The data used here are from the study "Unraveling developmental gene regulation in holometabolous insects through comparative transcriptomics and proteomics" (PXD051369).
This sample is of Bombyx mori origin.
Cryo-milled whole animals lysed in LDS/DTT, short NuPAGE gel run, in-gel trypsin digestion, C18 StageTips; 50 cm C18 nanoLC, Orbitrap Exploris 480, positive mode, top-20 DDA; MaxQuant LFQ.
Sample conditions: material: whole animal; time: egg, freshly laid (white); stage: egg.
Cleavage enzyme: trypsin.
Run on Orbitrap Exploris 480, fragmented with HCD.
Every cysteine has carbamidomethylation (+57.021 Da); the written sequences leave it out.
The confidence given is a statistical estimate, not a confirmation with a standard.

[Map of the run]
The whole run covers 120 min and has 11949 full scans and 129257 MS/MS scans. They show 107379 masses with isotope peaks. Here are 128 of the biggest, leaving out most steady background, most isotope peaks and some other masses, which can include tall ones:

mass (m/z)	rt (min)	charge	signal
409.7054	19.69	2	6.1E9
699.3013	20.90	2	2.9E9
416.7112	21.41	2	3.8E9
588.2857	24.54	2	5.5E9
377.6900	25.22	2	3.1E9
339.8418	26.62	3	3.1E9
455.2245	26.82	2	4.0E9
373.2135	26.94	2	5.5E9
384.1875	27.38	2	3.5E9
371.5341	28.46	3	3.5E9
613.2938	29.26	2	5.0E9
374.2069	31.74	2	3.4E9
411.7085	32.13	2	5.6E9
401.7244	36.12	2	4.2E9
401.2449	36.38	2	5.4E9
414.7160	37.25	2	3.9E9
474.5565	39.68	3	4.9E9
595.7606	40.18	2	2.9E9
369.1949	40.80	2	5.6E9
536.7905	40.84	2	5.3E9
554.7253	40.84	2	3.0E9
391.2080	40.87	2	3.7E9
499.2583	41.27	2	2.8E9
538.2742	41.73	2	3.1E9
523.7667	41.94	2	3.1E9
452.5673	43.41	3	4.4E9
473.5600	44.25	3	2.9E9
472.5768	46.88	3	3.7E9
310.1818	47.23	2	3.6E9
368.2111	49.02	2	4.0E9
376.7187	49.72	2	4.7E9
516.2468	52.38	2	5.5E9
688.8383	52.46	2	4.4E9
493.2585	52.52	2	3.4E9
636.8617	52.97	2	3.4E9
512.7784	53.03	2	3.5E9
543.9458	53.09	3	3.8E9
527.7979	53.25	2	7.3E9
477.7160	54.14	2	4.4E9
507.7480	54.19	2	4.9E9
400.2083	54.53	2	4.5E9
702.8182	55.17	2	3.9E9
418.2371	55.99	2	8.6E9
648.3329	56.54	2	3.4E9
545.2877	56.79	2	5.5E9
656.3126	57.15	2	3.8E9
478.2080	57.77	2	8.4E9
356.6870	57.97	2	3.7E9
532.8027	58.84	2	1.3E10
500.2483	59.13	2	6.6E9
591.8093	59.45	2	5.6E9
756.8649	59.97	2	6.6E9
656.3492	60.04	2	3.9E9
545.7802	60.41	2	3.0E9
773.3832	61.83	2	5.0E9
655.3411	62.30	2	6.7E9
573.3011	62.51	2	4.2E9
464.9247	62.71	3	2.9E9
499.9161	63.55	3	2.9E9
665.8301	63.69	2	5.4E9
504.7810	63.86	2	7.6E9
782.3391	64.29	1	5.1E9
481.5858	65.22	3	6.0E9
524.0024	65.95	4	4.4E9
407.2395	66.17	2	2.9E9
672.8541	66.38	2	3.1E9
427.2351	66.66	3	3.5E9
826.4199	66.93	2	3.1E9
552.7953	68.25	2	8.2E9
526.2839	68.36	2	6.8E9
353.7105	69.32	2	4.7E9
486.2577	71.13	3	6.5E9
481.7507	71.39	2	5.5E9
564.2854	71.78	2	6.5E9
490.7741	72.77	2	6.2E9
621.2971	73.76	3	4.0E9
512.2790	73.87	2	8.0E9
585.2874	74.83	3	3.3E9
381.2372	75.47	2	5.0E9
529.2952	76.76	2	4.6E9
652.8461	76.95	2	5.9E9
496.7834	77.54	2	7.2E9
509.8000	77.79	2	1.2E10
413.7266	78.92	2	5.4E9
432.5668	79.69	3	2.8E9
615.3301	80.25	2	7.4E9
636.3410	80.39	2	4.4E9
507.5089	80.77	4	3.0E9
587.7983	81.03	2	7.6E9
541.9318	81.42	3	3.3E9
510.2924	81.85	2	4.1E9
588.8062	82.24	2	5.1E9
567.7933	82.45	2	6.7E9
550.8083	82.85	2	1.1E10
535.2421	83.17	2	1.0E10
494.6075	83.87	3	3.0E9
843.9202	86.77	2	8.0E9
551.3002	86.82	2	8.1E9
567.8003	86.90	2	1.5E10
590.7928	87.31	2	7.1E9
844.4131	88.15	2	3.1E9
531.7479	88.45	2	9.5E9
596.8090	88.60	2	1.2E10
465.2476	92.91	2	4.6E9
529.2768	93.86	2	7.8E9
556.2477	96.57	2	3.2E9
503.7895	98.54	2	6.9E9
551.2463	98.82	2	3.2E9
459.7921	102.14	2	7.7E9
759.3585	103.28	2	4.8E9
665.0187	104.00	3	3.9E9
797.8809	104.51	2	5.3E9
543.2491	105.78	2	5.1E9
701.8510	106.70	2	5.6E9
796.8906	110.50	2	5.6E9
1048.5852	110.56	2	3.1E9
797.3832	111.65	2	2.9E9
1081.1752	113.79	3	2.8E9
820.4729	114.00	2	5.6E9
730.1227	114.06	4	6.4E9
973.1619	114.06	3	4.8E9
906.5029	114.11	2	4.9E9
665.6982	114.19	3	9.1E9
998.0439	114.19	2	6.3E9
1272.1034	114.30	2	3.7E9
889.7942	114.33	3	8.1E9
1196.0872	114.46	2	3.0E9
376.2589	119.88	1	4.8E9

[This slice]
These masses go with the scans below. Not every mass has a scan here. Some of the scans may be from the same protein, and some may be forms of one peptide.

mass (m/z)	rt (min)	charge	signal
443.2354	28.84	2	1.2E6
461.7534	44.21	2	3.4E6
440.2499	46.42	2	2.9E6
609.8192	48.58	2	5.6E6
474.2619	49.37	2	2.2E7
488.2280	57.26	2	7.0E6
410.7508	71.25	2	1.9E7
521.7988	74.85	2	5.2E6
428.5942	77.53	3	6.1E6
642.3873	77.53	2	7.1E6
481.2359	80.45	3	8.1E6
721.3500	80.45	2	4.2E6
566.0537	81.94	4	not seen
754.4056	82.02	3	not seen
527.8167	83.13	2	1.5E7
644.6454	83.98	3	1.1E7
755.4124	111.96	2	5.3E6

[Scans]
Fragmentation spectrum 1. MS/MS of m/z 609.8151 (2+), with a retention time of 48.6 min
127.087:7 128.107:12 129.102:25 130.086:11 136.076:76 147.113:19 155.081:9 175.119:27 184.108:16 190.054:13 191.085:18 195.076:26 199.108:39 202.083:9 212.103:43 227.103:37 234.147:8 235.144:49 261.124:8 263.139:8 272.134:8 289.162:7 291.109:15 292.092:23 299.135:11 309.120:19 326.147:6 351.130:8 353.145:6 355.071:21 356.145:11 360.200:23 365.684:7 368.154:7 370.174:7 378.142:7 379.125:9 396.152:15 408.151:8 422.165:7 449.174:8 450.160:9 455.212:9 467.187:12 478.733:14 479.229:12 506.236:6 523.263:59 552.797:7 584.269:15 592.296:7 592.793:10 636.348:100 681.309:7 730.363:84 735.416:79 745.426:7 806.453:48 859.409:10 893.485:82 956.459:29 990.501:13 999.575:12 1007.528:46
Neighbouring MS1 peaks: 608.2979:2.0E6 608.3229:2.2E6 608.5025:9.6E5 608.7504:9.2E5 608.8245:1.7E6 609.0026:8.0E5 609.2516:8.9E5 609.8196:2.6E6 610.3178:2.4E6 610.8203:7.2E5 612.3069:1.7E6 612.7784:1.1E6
Matches:
1. NPNSAVLYANR, very strong, 99%
From: protein-serine/threonine phosphatase (101745024, A0A8R2CAB1)
Peak annotations: 175.119 = y1, 289.162 = y2, 360.200 = y3, 523.263 = y4, 636.348 = y5, 735.416 = y6, 806.453 = y7, 893.485 = y8, 1007.528 = y9, 552.797 = y10 2+, 212.103 = b2, 326.147 = b3, 272.134 = y2-NH3, 506.236 = y4-NH3, 990.501 = y9-NH3, 195.076 = b2-NH3, 309.120 = b3-NH3, 396.152 = b4-NH3, 467.187 = b5-NH3, 184.108 = a2, 202.083 = internal NS, 299.135 = internal PNS, 370.174 = internal PNSA, 136.076 = immonium Y

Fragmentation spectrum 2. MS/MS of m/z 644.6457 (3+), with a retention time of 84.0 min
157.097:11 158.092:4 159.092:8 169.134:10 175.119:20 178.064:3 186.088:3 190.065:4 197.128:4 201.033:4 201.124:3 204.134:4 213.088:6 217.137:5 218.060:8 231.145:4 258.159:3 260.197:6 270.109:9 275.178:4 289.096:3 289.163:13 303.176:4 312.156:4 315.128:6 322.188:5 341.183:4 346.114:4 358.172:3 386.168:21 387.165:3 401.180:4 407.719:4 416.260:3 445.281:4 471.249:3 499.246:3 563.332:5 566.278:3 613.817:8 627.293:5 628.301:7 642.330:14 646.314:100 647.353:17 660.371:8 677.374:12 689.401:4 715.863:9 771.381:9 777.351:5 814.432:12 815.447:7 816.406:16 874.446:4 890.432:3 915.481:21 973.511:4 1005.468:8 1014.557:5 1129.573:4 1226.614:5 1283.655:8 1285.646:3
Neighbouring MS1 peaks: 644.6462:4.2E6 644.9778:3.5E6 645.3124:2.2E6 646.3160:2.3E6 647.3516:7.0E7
Matches:
1. GVGCQFGPDVTHNFLQR, very strong, 99%
From: protein-serine/threonine phosphatase (101745024, A0A8R2CAB1)
Peak annotations: 175.119 = y1, 303.176 = y2, 416.260 = y3, 563.332 = y4, 677.374 = y5, 814.432 = y6, 407.719 = y6 2+, 915.481 = y7, 1014.557 = y8, 1129.573 = y9, 1226.614 = y10, 613.817 = y10 2+, 1283.655 = y11, 642.330 = y11 2+, 715.863 = y12 2+, 157.097 = b2, 158.092 = y1-NH3, 771.381 = y13-NH3 2+, 270.109 = internal GPD, 312.156 = internal PDV

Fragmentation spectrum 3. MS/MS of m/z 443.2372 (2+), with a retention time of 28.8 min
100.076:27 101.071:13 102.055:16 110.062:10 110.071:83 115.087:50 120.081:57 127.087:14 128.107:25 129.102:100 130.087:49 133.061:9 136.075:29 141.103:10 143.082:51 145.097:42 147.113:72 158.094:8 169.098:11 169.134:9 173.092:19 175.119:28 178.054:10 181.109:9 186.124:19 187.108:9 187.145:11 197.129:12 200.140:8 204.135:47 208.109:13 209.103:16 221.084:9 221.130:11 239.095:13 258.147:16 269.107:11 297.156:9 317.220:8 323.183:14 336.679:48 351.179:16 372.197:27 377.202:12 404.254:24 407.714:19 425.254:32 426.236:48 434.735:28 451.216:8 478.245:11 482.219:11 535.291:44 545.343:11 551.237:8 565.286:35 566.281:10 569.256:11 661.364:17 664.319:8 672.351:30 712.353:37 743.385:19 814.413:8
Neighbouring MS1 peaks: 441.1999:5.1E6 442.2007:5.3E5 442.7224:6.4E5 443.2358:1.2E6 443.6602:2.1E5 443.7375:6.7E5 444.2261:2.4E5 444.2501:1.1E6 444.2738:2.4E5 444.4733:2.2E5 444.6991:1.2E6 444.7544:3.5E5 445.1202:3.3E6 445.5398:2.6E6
Matches:
1. AAAHMSLGK, strong, 90%
From: protein-serine/threonine phosphatase (101745024, A0A8R2CAB1)
Peak annotations: 147.113 = y1, 204.135 = y2, 317.220 = y3, 404.254 = y4, 535.291 = y5, 672.351 = y6, 336.679 = y6 2+, 743.385 = y7, 372.197 = y7 2+, 407.714 = y8 2+, 143.082 = b2, 351.179 = b4, 482.219 = b5, 569.256 = b6, 129.102 = y1-H2O, 130.087 = y1-NH3, 187.108 = y2-NH3, 551.237 = b6-H2O, 664.319 = b7-H2O, 115.087 = a2, 186.124 = a3, 323.183 = a4, 181.109 = internal AH-CO, 209.103 = internal AH, 258.147 = internal SLG, 269.107 = internal HM, 110.071 = immonium H

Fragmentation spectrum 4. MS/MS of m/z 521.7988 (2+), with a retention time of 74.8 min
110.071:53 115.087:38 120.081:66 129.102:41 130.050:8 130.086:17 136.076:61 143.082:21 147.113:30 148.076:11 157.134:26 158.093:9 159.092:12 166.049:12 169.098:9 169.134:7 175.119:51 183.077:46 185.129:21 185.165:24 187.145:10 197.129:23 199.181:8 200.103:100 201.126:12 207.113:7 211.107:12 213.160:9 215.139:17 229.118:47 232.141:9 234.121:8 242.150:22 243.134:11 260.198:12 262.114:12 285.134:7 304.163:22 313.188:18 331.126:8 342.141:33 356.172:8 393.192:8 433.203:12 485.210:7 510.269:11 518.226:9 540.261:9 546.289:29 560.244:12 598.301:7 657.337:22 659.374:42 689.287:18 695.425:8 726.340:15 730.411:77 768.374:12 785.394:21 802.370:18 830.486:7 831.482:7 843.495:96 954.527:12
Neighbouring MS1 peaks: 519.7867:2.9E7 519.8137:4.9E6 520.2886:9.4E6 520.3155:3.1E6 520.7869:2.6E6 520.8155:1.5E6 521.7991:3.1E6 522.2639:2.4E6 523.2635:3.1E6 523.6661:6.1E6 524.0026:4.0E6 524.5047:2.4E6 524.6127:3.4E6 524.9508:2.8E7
Matches:
1. AQLALLEER, very strong, 99%
From: UBX domain-containing protein 1 (A0A8R2AV76)
Peak annotations: 175.119 = y1, 304.163 = y2, 433.203 = y3, 546.289 = y4, 659.374 = y5, 730.411 = y6, 843.495 = y7, 200.103 = b2, 313.188 = b3, 158.093 = y1-NH3, 954.527 = y8-NH3, 183.077 = b2-NH3

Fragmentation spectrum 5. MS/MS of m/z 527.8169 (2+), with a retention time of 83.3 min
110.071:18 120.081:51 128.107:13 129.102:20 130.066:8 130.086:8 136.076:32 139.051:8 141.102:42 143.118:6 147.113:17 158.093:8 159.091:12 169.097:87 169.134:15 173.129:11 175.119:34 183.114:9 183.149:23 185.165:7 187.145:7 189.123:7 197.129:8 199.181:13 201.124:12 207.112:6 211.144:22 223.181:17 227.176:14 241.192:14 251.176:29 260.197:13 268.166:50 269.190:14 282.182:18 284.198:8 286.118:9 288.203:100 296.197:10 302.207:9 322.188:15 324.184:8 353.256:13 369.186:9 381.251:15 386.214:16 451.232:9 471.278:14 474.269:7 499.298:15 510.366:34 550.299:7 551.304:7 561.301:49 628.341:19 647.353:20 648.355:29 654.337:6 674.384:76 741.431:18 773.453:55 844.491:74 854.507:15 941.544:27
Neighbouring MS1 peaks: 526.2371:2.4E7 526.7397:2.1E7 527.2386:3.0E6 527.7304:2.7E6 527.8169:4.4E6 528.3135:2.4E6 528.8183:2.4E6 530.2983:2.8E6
Matches:
1. IPAVLSADLR, very strong, 99%
From: Electron transfer flavoprotein subunit beta (692811, Q2F6A1)
Peak annotations: 175.119 = y1, 288.203 = y2, 474.269 = y4, 561.301 = y5, 674.384 = y6, 773.453 = y7, 844.491 = y8, 941.544 = y9, 471.278 = y9 2+, 211.144 = b2, 282.182 = b3, 381.251 = b4, 158.093 = y1-NH3, 183.149 = a2, 353.256 = a4, 268.166 = internal PAV, 284.198 = internal AVL

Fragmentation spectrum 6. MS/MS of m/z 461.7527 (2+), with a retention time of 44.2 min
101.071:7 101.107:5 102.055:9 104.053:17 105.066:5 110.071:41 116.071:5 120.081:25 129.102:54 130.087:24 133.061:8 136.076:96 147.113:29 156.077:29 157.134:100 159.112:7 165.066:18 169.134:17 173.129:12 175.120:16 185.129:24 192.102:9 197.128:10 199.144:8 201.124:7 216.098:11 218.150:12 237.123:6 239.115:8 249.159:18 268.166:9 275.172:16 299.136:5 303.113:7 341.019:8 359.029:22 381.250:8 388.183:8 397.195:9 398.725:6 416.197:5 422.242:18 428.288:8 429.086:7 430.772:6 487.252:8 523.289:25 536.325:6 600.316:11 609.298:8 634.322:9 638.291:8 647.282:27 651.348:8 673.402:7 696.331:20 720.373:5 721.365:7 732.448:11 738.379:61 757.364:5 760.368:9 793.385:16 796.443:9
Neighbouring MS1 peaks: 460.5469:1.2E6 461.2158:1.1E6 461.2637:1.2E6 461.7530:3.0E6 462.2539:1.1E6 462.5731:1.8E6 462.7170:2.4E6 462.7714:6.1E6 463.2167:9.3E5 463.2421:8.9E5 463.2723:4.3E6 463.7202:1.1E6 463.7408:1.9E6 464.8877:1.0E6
Matches:
1. ALSQTFGAK, very strong, 99%
From: UBX domain-containing protein 1 (A0A8R2AV76)
Peak annotations: 147.113 = y1, 218.150 = y2, 275.172 = y3, 422.242 = y4, 523.289 = y5, 651.348 = y6, 738.379 = y7, 185.129 = b2, 129.102 = y1-H2O, 130.087 = y1-NH3, 201.124 = y2-NH3, 634.322 = y6-NH3, 720.373 = y7-H2O, 157.134 = a2, 101.071 = immonium Q, 101.107 = immonium K, 120.081 = immonium F

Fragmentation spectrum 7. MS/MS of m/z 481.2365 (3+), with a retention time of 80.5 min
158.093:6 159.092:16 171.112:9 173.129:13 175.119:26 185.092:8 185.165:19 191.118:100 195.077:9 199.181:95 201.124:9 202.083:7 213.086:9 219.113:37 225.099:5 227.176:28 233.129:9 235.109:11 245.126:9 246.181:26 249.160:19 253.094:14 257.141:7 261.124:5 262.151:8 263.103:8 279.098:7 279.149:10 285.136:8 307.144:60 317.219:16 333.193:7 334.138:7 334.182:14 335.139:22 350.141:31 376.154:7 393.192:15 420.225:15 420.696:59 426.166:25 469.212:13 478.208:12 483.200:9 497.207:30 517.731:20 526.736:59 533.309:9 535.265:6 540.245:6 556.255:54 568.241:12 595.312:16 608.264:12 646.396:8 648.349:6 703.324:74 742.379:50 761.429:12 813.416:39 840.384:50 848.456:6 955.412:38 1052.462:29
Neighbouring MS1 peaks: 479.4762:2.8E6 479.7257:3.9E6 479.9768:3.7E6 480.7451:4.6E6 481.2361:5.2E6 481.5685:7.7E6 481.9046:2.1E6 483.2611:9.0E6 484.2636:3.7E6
Matches:
1. LLYPDHFYMSR, very strong, 99%
From: protein-serine/threonine phosphatase (101745024, A0A8R2CAB1)
Peak annotations: 175.119 = y1, 262.151 = y2, 393.192 = y3, 556.255 = y4, 703.324 = y5, 840.384 = y6, 420.696 = y6 2+, 955.412 = y7, 478.208 = y7 2+, 1052.462 = y8, 526.736 = y8 2+, 608.264 = y9 2+, 227.176 = b2, 158.093 = y1-NH3, 245.126 = y2-NH3, 517.731 = y8-H2O 2+, 199.181 = a2, 185.092 = internal PD-CO, 213.086 = internal PD, 225.099 = internal DH-CO, 233.129 = internal YP-CO, 253.094 = internal DH, 257.141 = internal HF-CO, 261.124 = internal YP, 285.136 = internal HF

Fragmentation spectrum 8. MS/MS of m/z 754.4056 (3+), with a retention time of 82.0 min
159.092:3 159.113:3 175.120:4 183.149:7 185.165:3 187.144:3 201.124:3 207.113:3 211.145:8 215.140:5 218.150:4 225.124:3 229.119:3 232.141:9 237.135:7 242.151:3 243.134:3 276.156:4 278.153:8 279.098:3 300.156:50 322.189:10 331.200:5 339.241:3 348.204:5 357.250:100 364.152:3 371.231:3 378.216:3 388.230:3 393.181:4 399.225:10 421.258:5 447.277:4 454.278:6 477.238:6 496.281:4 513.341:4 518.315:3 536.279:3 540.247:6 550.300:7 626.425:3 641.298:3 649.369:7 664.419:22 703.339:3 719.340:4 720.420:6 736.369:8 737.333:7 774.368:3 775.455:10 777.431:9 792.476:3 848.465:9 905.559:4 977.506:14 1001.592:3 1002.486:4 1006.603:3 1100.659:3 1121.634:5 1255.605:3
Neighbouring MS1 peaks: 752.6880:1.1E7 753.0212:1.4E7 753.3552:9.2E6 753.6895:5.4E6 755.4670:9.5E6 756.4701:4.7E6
Matches:
1. AIHVEVAGAEYDTLQPIHVAK, very strong, 99%
From: Electron transfer flavoprotein subunit beta (692811, Q2F6A1)
Peak annotations: 218.150 = y2, 159.113 = y3 2+, 454.278 = y4, 664.419 = y6, 792.476 = y7, 905.559 = y8, 1006.603 = y9, 1121.634 = y10, 322.189 = b3, 421.258 = b4, 550.300 = b5, 649.369 = b6, 777.431 = b8, 848.465 = b9, 977.506 = b10, 1255.605 = b12, 201.124 = y2-NH3, 775.455 = y7-NH3, 388.230 = y7-NH3 2+, 300.156 = internal EVA, 348.204 = internal PIH, 364.152 = internal AEY, 399.225 = internal VEVA

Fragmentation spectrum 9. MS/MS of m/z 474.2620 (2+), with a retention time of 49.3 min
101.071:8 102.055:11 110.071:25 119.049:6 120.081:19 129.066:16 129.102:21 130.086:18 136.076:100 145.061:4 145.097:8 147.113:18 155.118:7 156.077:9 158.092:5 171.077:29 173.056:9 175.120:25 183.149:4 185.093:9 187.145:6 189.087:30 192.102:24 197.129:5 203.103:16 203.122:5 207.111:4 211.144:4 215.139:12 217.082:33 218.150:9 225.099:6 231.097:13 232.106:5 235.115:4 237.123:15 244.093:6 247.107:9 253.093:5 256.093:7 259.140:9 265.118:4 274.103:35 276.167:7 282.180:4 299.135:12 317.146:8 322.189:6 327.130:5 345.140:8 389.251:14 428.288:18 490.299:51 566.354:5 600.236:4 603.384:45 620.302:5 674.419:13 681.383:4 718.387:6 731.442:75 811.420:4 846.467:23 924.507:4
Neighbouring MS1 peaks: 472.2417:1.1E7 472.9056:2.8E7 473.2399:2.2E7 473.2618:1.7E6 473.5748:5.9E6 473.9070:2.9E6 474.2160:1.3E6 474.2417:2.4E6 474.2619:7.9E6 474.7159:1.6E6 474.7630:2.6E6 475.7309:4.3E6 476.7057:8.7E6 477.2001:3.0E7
Matches:
1. TDGALTITR, very strong, 99%
From: Electron transfer flavoprotein subunit beta (692811, Q2F6A1)
Peak annotations: 175.120 = y1, 276.167 = y2, 389.251 = y3, 490.299 = y4, 603.384 = y5, 674.419 = y6, 731.442 = y7, 846.467 = y8, 217.082 = b2, 274.103 = b3, 345.140 = b4, 158.092 = y1-NH3, 259.140 = y2-NH3, 256.093 = b3-H2O, 327.130 = b4-H2O, 189.087 = a2, 317.146 = a4, 101.071 = internal GA-CO, 129.066 = internal GA, 145.061 = internal DG-CO, 173.056 = internal DG, 187.145 = internal LT-CO, 197.129 = internal LT-H2O, 215.139 = internal LT, 244.093 = internal DGA

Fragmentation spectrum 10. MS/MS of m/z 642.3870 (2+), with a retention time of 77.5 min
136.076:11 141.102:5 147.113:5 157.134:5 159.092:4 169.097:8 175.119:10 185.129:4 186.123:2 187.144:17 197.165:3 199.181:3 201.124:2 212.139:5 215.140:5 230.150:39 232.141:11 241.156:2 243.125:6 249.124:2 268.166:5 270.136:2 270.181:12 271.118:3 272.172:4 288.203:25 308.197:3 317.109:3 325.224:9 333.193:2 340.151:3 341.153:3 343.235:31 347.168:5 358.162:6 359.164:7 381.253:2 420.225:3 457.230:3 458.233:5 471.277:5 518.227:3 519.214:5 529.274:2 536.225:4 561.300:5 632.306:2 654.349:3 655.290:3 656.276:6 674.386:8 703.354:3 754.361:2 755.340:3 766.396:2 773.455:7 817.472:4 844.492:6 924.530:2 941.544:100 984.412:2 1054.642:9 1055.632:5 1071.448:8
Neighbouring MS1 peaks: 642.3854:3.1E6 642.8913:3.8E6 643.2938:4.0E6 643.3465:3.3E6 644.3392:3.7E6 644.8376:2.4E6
Relative to scan 5, this peptide measures about 229.14 Da heavier. Recurring here: scan 5's y1, y2, y5, y6, y7, y8, y9 and y9 2+.
Matches:
1. TKIPAVLSADLR, very strong, 99%
From: Electron transfer flavoprotein subunit beta (692811, Q2F6A1)
Peak annotations: 175.119 = y1, 288.203 = y2, 561.300 = y5, 674.386 = y6, 773.455 = y7, 844.492 = y8, 941.544 = y9, 471.277 = y9 2+, 230.150 = b2, 343.235 = b3, 212.139 = b2-H2O, 325.224 = b3-H2O, 141.102 = internal PA-CO, 169.097 = internal PA, 201.124 = internal LS, 268.166 = internal PAV, 381.253 = internal IPAV

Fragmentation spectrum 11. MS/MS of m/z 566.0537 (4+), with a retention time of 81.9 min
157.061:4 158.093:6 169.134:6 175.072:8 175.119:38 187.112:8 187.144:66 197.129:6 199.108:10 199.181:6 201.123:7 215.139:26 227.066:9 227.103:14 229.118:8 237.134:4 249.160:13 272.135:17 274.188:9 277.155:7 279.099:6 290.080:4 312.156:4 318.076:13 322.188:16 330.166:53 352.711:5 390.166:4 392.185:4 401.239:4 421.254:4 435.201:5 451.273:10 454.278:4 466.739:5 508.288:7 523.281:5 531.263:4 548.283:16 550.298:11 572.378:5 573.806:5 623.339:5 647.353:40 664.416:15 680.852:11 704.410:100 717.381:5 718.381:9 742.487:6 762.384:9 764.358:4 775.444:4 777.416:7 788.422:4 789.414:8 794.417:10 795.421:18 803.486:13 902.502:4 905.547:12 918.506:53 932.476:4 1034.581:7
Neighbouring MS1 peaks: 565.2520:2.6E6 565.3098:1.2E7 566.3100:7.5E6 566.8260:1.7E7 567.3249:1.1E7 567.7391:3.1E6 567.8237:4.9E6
Same neutral mass as scan 8, at another charge and at about the same time. Shared peaks include that scan's b3, b4, b5, b8, y4, y6 and y8.
Matches:
1. AIHVEVAGAEYDTLQPIHVAK, strong, 90%
From: Electron transfer flavoprotein subunit beta (692811, Q2F6A1)
Peak annotations: 454.278 = y4, 664.416 = y6, 905.547 = y8, 647.353 = y18 3+, 322.188 = b3, 421.254 = b4, 550.298 = b5, 777.416 = b8, 201.123 = y2-NH3, 775.444 = y7-NH3, 762.384 = y14-H2O 2+

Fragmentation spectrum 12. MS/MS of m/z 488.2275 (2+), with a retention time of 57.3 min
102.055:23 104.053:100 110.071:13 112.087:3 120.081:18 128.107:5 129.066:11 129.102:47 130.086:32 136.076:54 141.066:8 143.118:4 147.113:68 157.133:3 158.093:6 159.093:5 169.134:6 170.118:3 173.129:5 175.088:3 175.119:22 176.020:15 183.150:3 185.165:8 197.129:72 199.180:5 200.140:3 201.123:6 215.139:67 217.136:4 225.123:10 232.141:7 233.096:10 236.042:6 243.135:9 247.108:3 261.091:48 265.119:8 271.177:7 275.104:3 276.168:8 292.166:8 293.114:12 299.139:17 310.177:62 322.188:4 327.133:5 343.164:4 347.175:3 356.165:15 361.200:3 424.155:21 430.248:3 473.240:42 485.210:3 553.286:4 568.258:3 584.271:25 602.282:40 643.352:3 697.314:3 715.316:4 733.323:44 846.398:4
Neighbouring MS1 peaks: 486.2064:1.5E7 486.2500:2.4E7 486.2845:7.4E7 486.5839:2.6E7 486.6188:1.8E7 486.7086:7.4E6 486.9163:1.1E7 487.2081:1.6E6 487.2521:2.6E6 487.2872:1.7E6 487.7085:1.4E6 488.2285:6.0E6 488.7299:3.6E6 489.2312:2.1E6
Matches:
1. ELMEYYK, very strong, 99%
From: protein-serine/threonine phosphatase (101745024, A0A8R2CAB1)
Peak annotations: 147.113 = y1, 310.177 = y2, 473.240 = y3, 602.282 = y4, 733.323 = y5, 243.135 = b2, 129.102 = y1-H2O, 130.086 = y1-NH3, 292.166 = y2-H2O, 584.271 = y4-H2O, 715.316 = y5-H2O, 225.123 = b2-H2O, 356.165 = b3-H2O, 485.210 = b4-H2O, 102.055 = a1, 215.139 = a2, 233.096 = internal ME-CO, 261.091 = internal ME, 265.119 = internal EY-CO, 275.104 = internal EY-H2O, 293.114 = internal EY, 299.139 = internal YY-CO, 327.133 = internal YY, 424.155 = internal MEY, 104.053 = immonium M, 136.076 = immonium Y

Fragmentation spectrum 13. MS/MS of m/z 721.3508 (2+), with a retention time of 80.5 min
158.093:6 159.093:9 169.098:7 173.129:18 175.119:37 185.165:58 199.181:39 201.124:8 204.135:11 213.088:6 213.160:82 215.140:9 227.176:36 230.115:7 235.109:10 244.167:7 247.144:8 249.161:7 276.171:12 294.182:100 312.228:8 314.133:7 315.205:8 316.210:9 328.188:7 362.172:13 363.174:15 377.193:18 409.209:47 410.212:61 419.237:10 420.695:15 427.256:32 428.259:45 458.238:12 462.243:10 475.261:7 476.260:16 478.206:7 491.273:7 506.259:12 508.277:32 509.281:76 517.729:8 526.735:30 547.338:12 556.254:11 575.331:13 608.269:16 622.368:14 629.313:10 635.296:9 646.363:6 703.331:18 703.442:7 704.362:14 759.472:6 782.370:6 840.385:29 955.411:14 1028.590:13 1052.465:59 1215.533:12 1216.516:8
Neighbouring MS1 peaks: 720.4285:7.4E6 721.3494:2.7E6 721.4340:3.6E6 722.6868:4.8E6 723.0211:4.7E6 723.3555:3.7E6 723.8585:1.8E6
The same neutral mass as scan 7, in a different charge state and at about the same time. The peaks in common include that scan's y5, y6, y6 2+, y7, y7 2+, y8, y8 2+ and y9 2+.
Matches:
1. LLYPDHFYMSR, very strong, 99%
From: protein-serine/threonine phosphatase (101745024, A0A8R2CAB1)
Peak annotations: 175.119 = y1, 556.254 = y4, 703.331 = y5, 840.385 = y6, 420.695 = y6 2+, 955.411 = y7, 478.206 = y7 2+, 1052.465 = y8, 526.735 = y8 2+, 1215.533 = y9, 608.269 = y9 2+, 227.176 = b2, 158.093 = y1-NH3, 517.729 = y8-H2O 2+, 199.181 = a2

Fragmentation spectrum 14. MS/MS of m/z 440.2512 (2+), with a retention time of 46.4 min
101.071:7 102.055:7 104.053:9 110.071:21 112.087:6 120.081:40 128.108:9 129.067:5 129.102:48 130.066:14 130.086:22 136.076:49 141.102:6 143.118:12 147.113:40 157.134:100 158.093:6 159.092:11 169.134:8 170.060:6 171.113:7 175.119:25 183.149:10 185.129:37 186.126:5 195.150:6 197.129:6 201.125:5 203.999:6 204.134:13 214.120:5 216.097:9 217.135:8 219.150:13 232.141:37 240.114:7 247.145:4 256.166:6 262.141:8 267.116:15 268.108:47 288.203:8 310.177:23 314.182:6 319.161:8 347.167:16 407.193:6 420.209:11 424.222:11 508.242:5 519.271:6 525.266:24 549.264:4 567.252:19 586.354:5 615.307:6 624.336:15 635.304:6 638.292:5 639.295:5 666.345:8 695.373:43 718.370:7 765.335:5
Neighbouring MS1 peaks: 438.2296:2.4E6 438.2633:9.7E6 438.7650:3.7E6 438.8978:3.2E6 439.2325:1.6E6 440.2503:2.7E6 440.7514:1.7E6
Matches:
1. ALAVTNYK, very strong, 99%
From: UBX domain-containing protein 1 (A0A8R2AV76)
Peak annotations: 147.113 = y1, 310.177 = y2, 424.222 = y3, 525.266 = y4, 624.336 = y5, 695.373 = y6, 185.129 = b2, 256.166 = b3, 129.102 = y1-H2O, 130.086 = y1-NH3, 407.193 = y3-NH3, 508.242 = y4-NH3, 157.134 = a2, 136.076 = immonium Y

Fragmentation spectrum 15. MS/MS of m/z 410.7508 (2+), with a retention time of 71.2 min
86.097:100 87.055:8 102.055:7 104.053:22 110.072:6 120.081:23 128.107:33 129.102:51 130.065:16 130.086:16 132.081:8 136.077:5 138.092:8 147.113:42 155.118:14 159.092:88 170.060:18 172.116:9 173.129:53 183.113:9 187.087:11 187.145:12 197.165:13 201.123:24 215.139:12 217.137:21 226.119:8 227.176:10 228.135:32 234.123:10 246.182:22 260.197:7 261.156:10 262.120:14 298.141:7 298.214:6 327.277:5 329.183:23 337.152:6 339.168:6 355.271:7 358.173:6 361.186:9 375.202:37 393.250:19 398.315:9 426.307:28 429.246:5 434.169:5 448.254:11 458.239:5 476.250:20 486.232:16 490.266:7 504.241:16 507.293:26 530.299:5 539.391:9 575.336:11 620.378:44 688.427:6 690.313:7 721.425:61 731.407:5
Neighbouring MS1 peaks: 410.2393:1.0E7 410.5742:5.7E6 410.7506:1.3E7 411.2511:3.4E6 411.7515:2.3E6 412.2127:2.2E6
Matches:
1. VTLNFVK, strong, 95%
From: protein-serine/threonine phosphatase (101745024, A0A8R2CAB1)
Peak annotations: 147.113 = y1, 246.182 = y2, 393.250 = y3, 507.293 = y4, 620.378 = y5, 721.425 = y6, 201.123 = b2, 129.102 = y1-H2O, 130.086 = y1-NH3, 490.266 = y4-NH3, 183.113 = b2-H2O, 173.129 = a2, 329.183 = internal TLN, 361.186 = internal NFV, 375.202 = internal LNF, 476.250 = internal TLNF, 86.097 = immonium L/I, 87.055 = immonium N, 120.081 = immonium F

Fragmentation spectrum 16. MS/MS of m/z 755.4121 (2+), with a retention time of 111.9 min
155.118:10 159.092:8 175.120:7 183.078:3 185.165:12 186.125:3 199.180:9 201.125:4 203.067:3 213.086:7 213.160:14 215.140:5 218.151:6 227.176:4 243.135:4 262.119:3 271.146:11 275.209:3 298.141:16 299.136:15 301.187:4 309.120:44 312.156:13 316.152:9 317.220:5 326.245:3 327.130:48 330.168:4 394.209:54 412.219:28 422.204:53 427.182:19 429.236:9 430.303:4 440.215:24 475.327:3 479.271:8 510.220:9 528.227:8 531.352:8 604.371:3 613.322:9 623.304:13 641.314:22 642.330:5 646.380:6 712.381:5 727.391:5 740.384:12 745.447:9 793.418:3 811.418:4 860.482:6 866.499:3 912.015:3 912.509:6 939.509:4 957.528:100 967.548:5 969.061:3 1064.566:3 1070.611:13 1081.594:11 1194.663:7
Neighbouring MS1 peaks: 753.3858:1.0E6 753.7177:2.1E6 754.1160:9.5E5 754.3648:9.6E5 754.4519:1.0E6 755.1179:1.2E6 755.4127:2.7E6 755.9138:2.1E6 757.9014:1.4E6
Matches:
1. [Gln->pyro-Glu]-QAGSIIPDVDTLVAK, very strong, 99%
From: Electron transfer flavoprotein subunit beta (692811, Q2F6A1)
Peak annotations: 218.151 = y2, 317.220 = y3, 430.303 = y4, 531.352 = y5, 646.380 = y6, 745.447 = y7, 860.482 = y8, 957.528 = y9, 479.271 = y9 2+, 1070.611 = y10, 183.078 = b2, 327.130 = b4, 440.215 = b5, 201.125 = y2-NH3, 939.509 = y9-H2O, 309.120 = b4-H2O, 422.204 = b5-H2O, 299.136 = a4, 412.219 = a5, 185.165 = internal LV-CO, 199.180 = internal II-CO, 213.086 = internal PD, 213.160 = internal LV, 215.140 = internal TL, 227.176 = internal II, 298.141 = internal VDT-H2O, 312.156 = internal PDV, 316.152 = internal VDT, 330.168 = internal DTL, 427.182 = internal PDVD, 429.236 = internal VDTL, 641.314 = internal PDVDTL

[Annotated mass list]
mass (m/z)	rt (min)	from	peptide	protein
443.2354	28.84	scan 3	AAAHMSLGK	protein-serine/threonine phosphatase (A0A8R2CAB1)
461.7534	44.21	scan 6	ALSQTFGAK	UBX domain-containing protein 1 (A0A8R2AV76)
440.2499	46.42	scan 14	ALAVTNYK	UBX domain-containing protein 1 (A0A8R2AV76)
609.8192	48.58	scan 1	NPNSAVLYANR	protein-serine/threonine phosphatase (A0A8R2CAB1)
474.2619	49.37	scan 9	TDGALTITR	Electron transfer flavoprotein subunit beta (Q2F6A1)
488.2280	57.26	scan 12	ELMEYYK	protein-serine/threonine phosphatase (A0A8R2CAB1)
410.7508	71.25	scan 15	VTLNFVK	protein-serine/threonine phosphatase (A0A8R2CAB1)
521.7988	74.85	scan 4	AQLALLEER	UBX domain-containing protein 1 (A0A8R2AV76)
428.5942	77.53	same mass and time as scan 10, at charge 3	TKIPAVLSADLR	Electron transfer flavoprotein subunit beta (Q2F6A1)
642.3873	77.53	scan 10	TKIPAVLSADLR	Electron transfer flavoprotein subunit beta (Q2F6A1)
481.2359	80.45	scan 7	LLYPDHFYMSR	protein-serine/threonine phosphatase (A0A8R2CAB1)
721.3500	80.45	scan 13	LLYPDHFYMSR	protein-serine/threonine phosphatase (A0A8R2CAB1)
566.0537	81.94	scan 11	AIHVEVAGAEYDTLQPIHVAK	Electron transfer flavoprotein subunit beta (Q2F6A1)
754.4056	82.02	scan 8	AIHVEVAGAEYDTLQPIHVAK	Electron transfer flavoprotein subunit beta (Q2F6A1)
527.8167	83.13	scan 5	IPAVLSADLR	Electron transfer flavoprotein subunit beta (Q2F6A1)
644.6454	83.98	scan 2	GVGCQFGPDVTHNFLQR	protein-serine/threonine phosphatase (A0A8R2CAB1)
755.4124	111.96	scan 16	[Gln->pyro-Glu]-QAGSIIPDVDTLVAK	Electron transfer flavoprotein subunit beta (Q2F6A1)

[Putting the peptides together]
- Scans 1, 2, 3, 7, 12, 13 and 15: 6 peptides of protein-serine/threonine phosphatase (101745024, A0A8R2CAB1). These scans cover residues 49-59, 94-102, 177-190, 282-292 and 392-408 of its 490 residues.
- Scans 4, 6 and 14: 3 peptides of UBX domain-containing protein 1 (A0A8R2AV76). These scans cover residues 20-27, 127-135 and 255-263 of its 325 residues.
- Scans 5, 8, 9, 10, 11 and 16: 5 peptides of Electron transfer flavoprotein subunit beta (692811, Q2F6A1). These scans cover residues 84-104, 154-162, 173-184 and 232-246 of its 253 residues.